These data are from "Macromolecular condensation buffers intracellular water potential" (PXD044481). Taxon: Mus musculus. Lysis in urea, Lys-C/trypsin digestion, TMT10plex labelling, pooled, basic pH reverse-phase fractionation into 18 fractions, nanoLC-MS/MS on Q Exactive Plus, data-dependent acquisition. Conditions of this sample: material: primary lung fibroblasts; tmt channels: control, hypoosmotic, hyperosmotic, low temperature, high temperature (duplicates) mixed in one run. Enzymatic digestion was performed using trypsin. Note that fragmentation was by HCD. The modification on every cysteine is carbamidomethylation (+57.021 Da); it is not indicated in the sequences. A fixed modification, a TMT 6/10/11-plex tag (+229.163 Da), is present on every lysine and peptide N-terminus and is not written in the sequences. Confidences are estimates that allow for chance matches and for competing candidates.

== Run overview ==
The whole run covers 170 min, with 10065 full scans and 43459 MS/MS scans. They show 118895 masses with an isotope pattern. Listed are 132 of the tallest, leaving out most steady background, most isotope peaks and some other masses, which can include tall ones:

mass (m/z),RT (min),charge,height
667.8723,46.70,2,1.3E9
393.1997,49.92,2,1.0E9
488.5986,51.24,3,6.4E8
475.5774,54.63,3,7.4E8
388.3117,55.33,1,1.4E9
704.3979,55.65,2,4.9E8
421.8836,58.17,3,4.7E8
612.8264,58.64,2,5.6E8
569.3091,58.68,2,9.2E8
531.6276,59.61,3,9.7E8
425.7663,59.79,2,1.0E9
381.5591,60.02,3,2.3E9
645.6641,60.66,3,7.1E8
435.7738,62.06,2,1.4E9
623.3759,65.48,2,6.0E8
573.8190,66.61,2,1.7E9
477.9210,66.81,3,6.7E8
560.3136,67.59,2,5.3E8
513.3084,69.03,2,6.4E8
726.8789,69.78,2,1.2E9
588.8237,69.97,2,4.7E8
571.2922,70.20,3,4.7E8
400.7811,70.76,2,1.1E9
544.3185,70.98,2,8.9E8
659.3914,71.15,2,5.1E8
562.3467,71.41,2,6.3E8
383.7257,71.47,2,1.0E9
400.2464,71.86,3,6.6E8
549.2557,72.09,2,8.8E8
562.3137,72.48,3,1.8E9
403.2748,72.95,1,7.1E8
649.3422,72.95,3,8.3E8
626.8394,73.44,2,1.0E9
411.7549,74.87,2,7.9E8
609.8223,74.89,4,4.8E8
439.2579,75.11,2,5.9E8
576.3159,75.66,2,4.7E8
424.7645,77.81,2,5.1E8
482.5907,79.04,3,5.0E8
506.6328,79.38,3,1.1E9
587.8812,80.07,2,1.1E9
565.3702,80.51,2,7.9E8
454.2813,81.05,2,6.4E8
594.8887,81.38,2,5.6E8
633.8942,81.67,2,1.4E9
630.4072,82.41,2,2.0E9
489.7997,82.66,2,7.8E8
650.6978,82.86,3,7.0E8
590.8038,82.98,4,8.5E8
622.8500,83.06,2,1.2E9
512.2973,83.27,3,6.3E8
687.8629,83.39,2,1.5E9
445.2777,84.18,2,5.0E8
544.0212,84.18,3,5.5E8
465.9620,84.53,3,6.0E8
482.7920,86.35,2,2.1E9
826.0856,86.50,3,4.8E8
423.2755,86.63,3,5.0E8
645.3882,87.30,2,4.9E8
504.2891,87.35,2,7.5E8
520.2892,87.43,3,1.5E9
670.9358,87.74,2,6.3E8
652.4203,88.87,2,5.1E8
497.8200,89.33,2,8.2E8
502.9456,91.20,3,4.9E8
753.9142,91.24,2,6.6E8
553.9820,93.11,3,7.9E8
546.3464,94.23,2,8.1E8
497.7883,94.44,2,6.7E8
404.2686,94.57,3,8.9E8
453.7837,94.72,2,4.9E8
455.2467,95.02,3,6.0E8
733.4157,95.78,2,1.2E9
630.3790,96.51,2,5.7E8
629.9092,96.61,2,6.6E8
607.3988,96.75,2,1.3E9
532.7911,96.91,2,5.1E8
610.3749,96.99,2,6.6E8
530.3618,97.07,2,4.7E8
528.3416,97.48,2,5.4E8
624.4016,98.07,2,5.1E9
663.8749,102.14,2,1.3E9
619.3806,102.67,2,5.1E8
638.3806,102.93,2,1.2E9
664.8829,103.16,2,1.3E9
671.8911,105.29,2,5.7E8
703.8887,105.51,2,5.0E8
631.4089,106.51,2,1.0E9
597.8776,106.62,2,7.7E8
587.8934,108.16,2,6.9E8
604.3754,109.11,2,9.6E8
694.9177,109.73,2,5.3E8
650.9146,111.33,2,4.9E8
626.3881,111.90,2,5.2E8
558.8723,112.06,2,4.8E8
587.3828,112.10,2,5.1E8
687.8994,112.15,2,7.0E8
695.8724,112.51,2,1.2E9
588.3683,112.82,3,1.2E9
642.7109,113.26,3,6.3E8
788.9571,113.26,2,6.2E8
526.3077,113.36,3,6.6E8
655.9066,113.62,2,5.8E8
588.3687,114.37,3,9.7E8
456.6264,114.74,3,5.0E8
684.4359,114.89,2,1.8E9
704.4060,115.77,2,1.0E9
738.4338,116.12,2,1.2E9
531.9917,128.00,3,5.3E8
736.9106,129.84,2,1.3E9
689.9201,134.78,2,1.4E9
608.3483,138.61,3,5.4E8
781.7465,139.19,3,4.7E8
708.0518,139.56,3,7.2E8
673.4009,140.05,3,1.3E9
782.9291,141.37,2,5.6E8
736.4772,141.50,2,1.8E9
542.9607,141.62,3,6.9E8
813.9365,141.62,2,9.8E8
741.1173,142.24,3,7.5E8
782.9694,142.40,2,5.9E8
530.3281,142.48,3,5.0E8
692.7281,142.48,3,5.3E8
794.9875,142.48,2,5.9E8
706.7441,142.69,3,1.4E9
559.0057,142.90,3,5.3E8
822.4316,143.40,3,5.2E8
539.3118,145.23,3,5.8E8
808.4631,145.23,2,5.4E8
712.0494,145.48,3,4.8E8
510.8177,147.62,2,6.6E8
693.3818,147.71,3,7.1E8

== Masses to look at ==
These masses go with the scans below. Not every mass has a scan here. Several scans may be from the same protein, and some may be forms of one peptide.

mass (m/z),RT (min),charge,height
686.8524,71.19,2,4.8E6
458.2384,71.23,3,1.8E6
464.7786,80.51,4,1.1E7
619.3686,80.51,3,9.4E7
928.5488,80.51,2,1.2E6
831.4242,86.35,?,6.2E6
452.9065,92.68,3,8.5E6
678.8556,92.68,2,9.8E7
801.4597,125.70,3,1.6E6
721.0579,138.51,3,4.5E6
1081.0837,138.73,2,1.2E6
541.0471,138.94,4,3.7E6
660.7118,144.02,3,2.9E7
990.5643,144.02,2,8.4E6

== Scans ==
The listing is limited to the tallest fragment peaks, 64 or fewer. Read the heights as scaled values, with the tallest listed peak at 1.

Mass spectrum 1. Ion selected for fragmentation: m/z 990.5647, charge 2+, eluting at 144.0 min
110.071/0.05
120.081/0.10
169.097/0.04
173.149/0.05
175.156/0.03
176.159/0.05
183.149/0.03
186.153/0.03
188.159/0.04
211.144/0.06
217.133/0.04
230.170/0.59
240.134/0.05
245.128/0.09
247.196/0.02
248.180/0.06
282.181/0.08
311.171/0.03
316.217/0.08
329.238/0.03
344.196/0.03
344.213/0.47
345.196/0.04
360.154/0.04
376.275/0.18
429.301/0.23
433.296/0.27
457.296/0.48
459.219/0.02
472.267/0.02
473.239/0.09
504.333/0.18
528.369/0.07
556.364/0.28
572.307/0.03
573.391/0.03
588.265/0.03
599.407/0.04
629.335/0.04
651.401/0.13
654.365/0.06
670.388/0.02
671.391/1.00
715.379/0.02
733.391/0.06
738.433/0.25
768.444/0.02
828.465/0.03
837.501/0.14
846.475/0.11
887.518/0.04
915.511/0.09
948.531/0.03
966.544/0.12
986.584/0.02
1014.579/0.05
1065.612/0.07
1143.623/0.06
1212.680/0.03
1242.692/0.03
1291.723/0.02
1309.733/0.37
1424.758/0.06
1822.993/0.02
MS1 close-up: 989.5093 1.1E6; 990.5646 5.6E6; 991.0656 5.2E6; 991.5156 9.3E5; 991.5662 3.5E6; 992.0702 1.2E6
Labelled peaks: 376.275 = y1 | 433.296 = y2 | 504.333 = y3 | 651.401 = y4 | 738.433 = y5 | 837.501 = y6 | 966.544 = y7 | 1065.612 = y8 | 1212.680 = y9 | 1309.733 = y10 | 1424.758 = y11 | 344.213 = b1 | 457.296 = b2 | 556.364 = b3 | 671.391 = b4 | 768.444 = b5 | 915.511 = b6 | 1014.579 = b7 | 1143.623 = b8 | 1242.692 = b9 | 948.531 = y7-18 | 1291.723 = y10-18 | 654.365 = b4-17 | 316.217 = a1 | 429.301 = a2 | 528.369 = a3 | 887.518 = a6 | 986.584 = a7 | 217.133 = internal PF-28 | 245.128 = internal PF | 344.196 = internal PFV | 360.154 = internal DPF | 459.219 = internal VDPF | 473.239 = internal PFVE | 572.307 = internal PFVEV | 120.081 = imm(F) | 230.170 = intact tag
ID: NLVDPFVEVSFAGK [firm]

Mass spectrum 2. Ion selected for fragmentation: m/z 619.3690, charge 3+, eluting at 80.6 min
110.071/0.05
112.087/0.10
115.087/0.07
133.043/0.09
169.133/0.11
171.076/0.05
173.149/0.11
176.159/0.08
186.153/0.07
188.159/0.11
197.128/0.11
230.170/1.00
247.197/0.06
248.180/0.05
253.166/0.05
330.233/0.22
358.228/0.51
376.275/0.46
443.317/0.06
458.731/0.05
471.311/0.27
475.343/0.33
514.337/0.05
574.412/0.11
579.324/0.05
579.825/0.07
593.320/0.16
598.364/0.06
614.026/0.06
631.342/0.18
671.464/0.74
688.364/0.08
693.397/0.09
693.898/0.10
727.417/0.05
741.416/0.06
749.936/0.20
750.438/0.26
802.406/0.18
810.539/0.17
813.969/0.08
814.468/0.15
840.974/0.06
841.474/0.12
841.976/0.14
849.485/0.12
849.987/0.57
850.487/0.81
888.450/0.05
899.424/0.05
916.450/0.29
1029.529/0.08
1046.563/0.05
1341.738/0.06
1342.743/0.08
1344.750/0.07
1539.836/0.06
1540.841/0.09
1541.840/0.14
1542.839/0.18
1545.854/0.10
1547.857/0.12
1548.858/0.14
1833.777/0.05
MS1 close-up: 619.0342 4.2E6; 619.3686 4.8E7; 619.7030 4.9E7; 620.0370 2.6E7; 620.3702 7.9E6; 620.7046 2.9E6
Labelled peaks: 376.275 = y1 | 475.343 = y2 | 574.412 = y3 | 671.464 = y4 | 693.397 = y10^2 | 749.936 = y11^2 | 358.228 = b1 | 471.311 = b2 | 631.342 = b3 | 688.364 = b4 | 802.406 = b5 | 916.450 = b6 | 1029.529 = b7 | 593.320 = b8^2 | 810.539 = y5-17 | 899.424 = b6-17 | 330.233 = a1 | 443.317 = a2 | 888.450 = a6 | 169.133 = internal PV-28 | 197.128 = internal PV | 112.087 = imm(R-17) | 133.043 = imm(C(cam)) | 230.170 = intact tag | 693.898 = y10^2 M+1 | 750.438 = y11^2 M+1
ID: QLCGNNIRPVVK [firm]

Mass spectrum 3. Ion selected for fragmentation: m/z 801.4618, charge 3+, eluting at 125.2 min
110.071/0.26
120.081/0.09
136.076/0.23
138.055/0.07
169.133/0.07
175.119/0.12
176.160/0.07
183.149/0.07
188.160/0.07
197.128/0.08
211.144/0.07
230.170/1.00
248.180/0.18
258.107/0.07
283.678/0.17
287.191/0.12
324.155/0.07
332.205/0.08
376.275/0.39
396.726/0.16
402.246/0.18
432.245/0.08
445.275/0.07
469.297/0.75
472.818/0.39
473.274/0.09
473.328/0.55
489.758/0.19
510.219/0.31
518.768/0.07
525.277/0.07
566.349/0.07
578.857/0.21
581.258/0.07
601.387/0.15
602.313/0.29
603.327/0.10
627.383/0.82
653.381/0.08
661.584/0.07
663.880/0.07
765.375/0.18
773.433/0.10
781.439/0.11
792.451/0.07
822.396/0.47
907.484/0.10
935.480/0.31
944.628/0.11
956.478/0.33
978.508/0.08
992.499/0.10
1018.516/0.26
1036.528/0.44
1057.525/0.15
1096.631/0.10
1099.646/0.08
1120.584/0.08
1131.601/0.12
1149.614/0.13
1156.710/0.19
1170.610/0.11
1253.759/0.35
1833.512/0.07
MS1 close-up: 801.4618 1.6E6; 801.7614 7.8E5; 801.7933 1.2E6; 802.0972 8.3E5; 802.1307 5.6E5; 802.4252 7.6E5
Labelled peaks: 376.275 = y1 | 473.328 = y2 | 944.628 = y4 | 472.818 = y4^2 | 1156.710 = y6 | 578.857 = y6^2 | 1253.759 = y7 | 627.383 = y7^2 | 287.191 = b1 | 473.274 = b2 | 602.313 = b3 | 765.375 = b4 | 822.396 = b5 | 935.480 = b6 | 1036.528 = b7 | 1149.614 = b8 | 1018.516 = b7-18 | 1131.601 = b8-18 | 445.275 = a2 | 907.484 = a6 | 183.149 = internal IP-28 | 211.144 = internal IP | 781.439 = internal PPDNK | 136.076 = imm(Y) | 230.170 = intact tag
ID: GWEYGITIPPDNKPK [firm]

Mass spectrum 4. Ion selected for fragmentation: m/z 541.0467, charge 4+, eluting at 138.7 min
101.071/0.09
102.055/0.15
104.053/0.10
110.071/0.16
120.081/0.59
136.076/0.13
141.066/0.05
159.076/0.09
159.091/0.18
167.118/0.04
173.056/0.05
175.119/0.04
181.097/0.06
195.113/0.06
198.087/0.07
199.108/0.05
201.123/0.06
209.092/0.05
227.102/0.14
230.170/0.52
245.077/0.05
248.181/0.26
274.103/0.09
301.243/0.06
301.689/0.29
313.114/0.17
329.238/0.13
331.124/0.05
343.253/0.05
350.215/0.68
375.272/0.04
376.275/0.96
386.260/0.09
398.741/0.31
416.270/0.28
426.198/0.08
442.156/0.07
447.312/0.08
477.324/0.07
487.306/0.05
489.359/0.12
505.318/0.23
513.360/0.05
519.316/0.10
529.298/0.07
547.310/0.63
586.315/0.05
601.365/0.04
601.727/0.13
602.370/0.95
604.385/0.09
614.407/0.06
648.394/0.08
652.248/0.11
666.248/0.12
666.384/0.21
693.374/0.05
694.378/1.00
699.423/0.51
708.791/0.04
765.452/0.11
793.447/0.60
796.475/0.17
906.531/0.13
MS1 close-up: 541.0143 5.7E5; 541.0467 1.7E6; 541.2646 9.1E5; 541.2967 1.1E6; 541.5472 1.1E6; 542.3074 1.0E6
Labelled peaks: 376.275 = y1 | 505.318 = y2 | 602.370 = y3 | 301.689 = y3^2 | 699.423 = y4 | 350.215 = y4^2 | 796.475 = y5 | 398.741 = y5^2 | 329.238 = b1 | 416.270 = b2 | 547.310 = b3 | 694.378 = b4 | 793.447 = b5 | 906.531 = b6 | 487.306 = y2-18 | 529.298 = b3-18 | 301.243 = a1 | 519.316 = a3 | 666.384 = a4 | 765.452 = a5 | 141.066 = internal GT-18 | 159.076 = internal GT | 167.118 = internal PP-28 | 173.056 = internal GD | 195.113 = internal PP | 199.108 = internal EP-28 | 209.092 = internal EP-18 | 227.102 = internal EP | 245.077 = internal DE | 274.103 = internal TGD | 331.124 = internal GTGD | 102.055 = imm(E) | 104.053 = imm(M) | 120.081 = imm(F) | 230.170 = intact tag
ID: VSMFVLGTGDEPPPEK [firm]

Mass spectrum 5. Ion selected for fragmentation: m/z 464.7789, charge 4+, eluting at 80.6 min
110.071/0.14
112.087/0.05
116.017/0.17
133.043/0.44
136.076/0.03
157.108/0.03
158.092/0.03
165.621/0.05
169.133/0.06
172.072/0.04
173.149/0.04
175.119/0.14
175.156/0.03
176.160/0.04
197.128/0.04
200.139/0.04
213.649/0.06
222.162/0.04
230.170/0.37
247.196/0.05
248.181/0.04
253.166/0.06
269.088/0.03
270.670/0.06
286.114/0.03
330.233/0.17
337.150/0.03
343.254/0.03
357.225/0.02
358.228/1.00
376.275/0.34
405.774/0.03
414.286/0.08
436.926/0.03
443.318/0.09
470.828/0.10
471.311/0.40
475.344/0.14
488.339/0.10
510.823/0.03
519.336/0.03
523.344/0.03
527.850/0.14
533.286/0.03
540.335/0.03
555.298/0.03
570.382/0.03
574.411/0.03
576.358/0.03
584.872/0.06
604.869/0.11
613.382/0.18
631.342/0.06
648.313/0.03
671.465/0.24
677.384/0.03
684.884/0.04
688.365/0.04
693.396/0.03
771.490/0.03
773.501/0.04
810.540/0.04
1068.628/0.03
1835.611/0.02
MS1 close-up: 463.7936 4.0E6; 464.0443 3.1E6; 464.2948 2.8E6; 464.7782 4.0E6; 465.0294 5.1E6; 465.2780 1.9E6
The same neutral mass as scan 2, at another charge and at about the same time. The peaks in common include scan 2's b2, b3, b4, y1, y2, y3, y4 and y10^2.
Labelled peaks: 376.275 = y1 | 475.344 = y2 | 574.411 = y3 | 671.465 = y4 | 414.286 = y5^2 | 470.828 = y6^2 | 527.850 = y7^2 | 584.872 = y8^2 | 613.382 = y9^2 | 693.396 = y10^2 | 358.228 = b1 | 471.311 = b2 | 631.342 = b3 | 688.365 = b4 | 810.540 = y5-17 | 405.774 = y5-17^2 | 519.336 = y7-17^2 | 576.358 = y8-17^2 | 604.869 = y9-17^2 | 684.884 = y10-17^2 | 330.233 = a1 | 443.318 = a2 | 169.133 = internal PV-28 | 172.072 = internal GN | 197.128 = internal PV | 286.114 = internal GNN | 112.087 = imm(R-17) | 133.043 = imm(C(cam)) | 230.170 = intact tag
ID: QLCGNNIRPVVK [firm]

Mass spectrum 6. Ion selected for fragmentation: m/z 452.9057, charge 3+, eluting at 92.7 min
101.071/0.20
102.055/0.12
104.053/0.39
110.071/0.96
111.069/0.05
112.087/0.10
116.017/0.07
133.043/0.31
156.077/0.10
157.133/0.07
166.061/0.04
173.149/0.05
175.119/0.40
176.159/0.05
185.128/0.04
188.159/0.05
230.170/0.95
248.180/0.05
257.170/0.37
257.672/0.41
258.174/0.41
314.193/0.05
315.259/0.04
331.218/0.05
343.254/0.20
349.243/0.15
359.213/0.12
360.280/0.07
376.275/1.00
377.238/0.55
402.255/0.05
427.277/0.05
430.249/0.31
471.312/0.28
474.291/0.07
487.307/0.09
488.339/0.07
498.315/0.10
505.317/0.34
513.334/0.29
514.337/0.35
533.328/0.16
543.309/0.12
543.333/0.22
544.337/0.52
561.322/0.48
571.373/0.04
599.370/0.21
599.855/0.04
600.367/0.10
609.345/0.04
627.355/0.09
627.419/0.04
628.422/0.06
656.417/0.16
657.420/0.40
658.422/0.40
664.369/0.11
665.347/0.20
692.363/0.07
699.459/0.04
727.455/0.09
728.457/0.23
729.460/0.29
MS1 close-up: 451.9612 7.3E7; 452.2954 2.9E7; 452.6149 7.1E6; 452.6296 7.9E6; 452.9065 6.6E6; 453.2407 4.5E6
Labelled peaks: 376.275 = y1 | 505.317 = y2 | 665.347 = y3 | 377.238 = b1 | 474.291 = b2 | 561.322 = b3 | 692.363 = b4 | 487.307 = y2-18 | 543.309 = b3-18 | 349.243 = a1 | 533.328 = a3 | 664.369 = a4 | 102.055 = imm(E) | 104.053 = imm(M) | 133.043 = imm(C(cam)) | 230.170 = intact tag
ID: FPSMCEK [firm]

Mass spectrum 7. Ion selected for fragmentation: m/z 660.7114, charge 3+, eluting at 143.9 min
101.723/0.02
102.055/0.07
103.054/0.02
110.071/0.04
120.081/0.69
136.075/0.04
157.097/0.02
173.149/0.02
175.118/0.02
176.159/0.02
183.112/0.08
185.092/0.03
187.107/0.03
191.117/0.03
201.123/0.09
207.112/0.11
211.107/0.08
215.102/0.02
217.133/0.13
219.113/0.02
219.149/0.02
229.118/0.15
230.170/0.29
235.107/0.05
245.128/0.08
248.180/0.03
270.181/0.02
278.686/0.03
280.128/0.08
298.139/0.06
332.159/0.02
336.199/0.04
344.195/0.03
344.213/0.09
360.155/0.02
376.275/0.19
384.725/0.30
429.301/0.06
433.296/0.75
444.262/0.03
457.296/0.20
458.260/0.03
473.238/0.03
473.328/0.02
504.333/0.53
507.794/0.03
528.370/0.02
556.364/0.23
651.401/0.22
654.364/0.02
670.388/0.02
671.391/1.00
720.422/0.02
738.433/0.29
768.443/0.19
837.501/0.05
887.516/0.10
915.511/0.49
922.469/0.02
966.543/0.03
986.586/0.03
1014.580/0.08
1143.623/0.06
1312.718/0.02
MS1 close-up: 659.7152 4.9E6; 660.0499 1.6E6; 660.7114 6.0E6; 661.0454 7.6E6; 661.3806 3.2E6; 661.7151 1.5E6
Same neutral mass as scan 1, in a different charge state and at about the same time. Shared peaks include scan 1's b8, y1, y2, y3, y4, y5, y6 and y7.
Labelled peaks: 376.275 = y1 | 433.296 = y2 | 504.333 = y3 | 651.401 = y4 | 738.433 = y5 | 837.501 = y6 | 966.543 = y7 | 344.213 = b1 | 457.296 = b2 | 556.364 = b3 | 671.391 = b4 | 768.443 = b5 | 915.511 = b6 | 1014.580 = b7 | 1143.623 = b8 | 720.422 = y5-18 | 654.364 = b4-17 | 429.301 = a2 | 528.370 = a3 | 887.516 = a6 | 986.586 = a7 | 187.107 = internal VS | 191.117 = internal FA-28 | 201.123 = internal VE-28 | 207.112 = internal SF-28 | 211.107 = internal VE-18 | 215.102 = internal VD | 217.133 = internal PF-28 | 219.113 = internal FA | 229.118 = internal VE | 235.107 = internal SF | 245.128 = internal PF | 344.195 = internal PFV | 360.155 = internal DPF | 473.238 = internal PFVE | 102.055 = imm(E) | 120.081 = imm(F) | 230.170 = intact tag
ID: NLVDPFVEVSFAGK [firm]

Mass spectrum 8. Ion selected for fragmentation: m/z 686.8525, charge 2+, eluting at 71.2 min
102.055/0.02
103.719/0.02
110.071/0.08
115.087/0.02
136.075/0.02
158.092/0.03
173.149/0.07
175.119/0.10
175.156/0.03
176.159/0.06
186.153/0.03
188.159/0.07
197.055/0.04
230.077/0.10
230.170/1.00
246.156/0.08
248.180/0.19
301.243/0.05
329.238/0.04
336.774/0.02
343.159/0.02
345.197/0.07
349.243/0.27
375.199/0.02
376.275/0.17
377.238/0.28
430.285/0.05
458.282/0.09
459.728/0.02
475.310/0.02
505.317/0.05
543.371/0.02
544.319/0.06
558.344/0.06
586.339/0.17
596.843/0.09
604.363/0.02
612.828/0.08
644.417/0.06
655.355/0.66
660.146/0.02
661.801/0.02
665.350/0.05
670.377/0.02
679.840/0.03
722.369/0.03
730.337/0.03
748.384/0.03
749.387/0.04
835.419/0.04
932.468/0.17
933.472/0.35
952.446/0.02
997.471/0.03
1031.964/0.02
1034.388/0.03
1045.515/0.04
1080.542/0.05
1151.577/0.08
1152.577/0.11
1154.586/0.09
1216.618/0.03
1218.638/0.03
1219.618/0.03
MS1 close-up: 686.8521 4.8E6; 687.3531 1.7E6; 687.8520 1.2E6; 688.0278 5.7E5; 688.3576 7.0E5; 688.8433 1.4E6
Compared with scan 6, this peptide measures about 16.00 Da heavier. Shared peaks include that scan's b1, y1, y2 and y3.
Labelled peaks: 376.275 = y1 | 505.317 = y2 | 665.350 = y3 | 377.238 = b1 | 748.384 = y4-64 | 835.419 = y5-64 | 932.468 = y6-64 | 349.243 = a1 | 102.055 = imm(E) | 230.170 = intact tag
ID: FPSM[Oxidation]CEK [good]
Likely co-fragmented peptide: VTLTPEEEAR (2+), giving 175.119 = y1 | 246.156 = y2 | 375.199 = y3 | 430.285 = b2 | 543.371 = b3 | 644.417 = b4 | 730.337 = y6 | 1045.515 = y9

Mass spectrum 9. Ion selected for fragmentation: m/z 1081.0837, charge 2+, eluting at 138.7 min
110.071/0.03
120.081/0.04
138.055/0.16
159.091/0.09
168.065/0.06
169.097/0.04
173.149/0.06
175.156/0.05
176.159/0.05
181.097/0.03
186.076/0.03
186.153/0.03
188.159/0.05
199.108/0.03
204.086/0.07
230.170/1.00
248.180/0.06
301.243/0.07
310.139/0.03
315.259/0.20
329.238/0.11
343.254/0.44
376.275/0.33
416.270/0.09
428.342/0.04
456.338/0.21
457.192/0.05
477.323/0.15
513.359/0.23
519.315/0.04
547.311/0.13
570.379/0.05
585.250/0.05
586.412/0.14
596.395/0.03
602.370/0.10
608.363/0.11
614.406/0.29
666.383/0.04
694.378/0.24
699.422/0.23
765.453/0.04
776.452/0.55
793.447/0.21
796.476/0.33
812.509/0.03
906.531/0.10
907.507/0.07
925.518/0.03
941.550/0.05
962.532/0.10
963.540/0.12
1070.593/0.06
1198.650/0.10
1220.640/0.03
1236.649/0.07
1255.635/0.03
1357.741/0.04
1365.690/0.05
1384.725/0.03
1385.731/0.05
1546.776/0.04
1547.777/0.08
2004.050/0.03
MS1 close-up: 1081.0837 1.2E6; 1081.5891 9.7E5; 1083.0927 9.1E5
The same neutral mass as scan 4, in a different charge state and at about the same time. The peaks in common include that scan's b3, b4, b5, b6, y1, y3, y4 and y5.
Labelled peaks: 376.275 = y1 | 602.370 = y3 | 699.422 = y4 | 796.476 = y5 | 925.518 = y6 | 1255.635 = y10 | 329.238 = b1 | 416.270 = b2 | 547.311 = b3 | 694.378 = b4 | 793.447 = b5 | 906.531 = b6 | 1236.649 = b10 | 1365.690 = b11 | 907.507 = y6-18 | 301.243 = a1 | 519.315 = a3 | 666.383 = a4 | 765.453 = a5 | 120.081 = imm(F) | 230.170 = intact tag
ID: VSMFVLGTGDEPPPEK [firm]

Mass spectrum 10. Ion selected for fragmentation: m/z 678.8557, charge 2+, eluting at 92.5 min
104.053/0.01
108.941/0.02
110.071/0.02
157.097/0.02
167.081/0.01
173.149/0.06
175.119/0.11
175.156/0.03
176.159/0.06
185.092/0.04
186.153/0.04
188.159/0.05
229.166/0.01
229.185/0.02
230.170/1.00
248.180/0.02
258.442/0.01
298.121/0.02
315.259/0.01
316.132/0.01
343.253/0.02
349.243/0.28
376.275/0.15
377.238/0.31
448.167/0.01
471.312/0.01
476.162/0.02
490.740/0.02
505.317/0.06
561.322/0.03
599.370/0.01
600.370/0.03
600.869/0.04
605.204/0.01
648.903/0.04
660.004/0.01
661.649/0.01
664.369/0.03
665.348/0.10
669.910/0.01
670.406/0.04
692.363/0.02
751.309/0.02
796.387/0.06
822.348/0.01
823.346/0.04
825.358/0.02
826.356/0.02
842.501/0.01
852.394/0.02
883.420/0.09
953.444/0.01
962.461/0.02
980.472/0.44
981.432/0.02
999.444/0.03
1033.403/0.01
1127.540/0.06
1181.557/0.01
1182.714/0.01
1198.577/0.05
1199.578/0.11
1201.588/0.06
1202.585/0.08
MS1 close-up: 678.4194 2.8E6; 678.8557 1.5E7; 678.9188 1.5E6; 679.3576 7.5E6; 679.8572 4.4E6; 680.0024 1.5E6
The same neutral mass as scan 6, in a different charge state and at about the same time. Recurring here: that scan's b1, b3, b4, y1, y2 and y3.
Labelled peaks: 376.275 = y1 | 505.317 = y2 | 665.348 = y3 | 796.387 = y4 | 883.420 = y5 | 980.472 = y6 | 490.740 = y6^2 | 377.238 = b1 | 561.322 = b3 | 692.363 = b4 | 852.394 = b5 | 981.432 = b6 | 962.461 = y6-18 | 349.243 = a1 | 664.369 = a4 | 953.444 = a6 | 157.097 = internal PS-28 | 167.081 = internal PS-18 | 185.092 = internal PS | 298.121 = internal PSM-18 | 316.132 = internal PSM | 476.162 = internal PSMC | 605.204 = internal PSMCE | 104.053 = imm(M) | 230.170 = intact tag
ID: FPSMCEK [firm]

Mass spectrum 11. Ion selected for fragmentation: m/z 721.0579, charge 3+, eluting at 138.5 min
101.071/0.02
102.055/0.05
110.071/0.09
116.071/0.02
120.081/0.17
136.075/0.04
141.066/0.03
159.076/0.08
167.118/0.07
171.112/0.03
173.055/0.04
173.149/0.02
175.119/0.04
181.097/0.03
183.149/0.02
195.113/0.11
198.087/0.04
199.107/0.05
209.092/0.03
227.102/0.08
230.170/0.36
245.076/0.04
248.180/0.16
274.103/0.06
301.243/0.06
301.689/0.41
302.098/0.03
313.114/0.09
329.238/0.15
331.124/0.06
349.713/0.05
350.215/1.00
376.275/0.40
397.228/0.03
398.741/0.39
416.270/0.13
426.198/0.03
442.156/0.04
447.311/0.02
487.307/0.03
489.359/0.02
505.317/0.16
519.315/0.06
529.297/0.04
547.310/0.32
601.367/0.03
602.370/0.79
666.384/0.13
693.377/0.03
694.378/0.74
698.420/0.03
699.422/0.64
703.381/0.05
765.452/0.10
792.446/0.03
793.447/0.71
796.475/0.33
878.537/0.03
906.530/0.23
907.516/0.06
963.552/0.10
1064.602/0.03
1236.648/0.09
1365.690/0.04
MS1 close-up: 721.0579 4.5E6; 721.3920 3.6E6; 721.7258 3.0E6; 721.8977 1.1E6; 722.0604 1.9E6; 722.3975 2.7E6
Same neutral mass as scan 9, in a different charge state and at about the same time. The peaks in common include that scan's b5, b6, b10, b11, y1, y3, y4 and y5.
Labelled peaks: 376.275 = y1 | 505.317 = y2 | 602.370 = y3 | 301.689 = y3^2 | 699.422 = y4 | 350.215 = y4^2 | 796.475 = y5 | 398.741 = y5^2 | 329.238 = b1 | 416.270 = b2 | 547.310 = b3 | 694.378 = b4 | 793.447 = b5 | 906.530 = b6 | 963.552 = b7 | 1064.602 = b8 | 1236.648 = b10 | 1365.690 = b11 | 487.307 = y2-18 | 529.297 = b3-18 | 301.243 = a1 | 519.315 = a3 | 666.384 = a4 | 765.452 = a5 | 878.537 = a6 | 141.066 = internal GT-18 | 159.076 = internal GT | 167.118 = internal PP-28 | 171.112 = internal LG | 173.055 = internal GD | 195.113 = internal PP | 199.107 = internal EP-28 | 209.092 = internal EP-18 | 227.102 = internal EP | 245.076 = internal DE | 274.103 = internal TGD | 302.098 = internal GDE | 331.124 = internal GTGD | 102.055 = imm(E) | 120.081 = imm(F) | 230.170 = intact tag
ID: VSMFVLGTGDEPPPEK [firm]

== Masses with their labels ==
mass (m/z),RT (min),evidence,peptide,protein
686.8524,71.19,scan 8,FPSM[Oxidation]CEK,Myof (or a close relative)
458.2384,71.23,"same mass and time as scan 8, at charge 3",FPSM[Oxidation]CEK,Myof (or a close relative)
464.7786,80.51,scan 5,QLCGNNIRPVVK,Myof
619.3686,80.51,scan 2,QLCGNNIRPVVK,Myof
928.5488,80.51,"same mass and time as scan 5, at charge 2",QLCGNNIRPVVK,Myof
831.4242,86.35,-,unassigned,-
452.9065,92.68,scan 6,FPSMCEK,Myof (or a close relative)
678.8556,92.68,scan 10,FPSMCEK,Myof (or a close relative)
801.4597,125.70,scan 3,GWEYGITIPPDNKPK,Myof
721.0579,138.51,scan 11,VSMFVLGTGDEPPPEK,Myof
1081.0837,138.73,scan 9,VSMFVLGTGDEPPPEK,Myof
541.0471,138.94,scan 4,VSMFVLGTGDEPPPEK,Myof
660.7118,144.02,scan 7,NLVDPFVEVSFAGK,Myof (or a close relative)
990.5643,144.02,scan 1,NLVDPFVEVSFAGK,Myof (or a close relative)

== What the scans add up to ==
- Scans 1, 2, 3, 4, 5, 6, 7, 8, 9, 10 and 11: 5 peptides of Myoferlin (Myof, Q69ZN7). These scans cover residues 210-221, 318-333, 393-406, 431-437 and 979-993 of its 2048 residues. 2 of the peptides could also come from a close relative.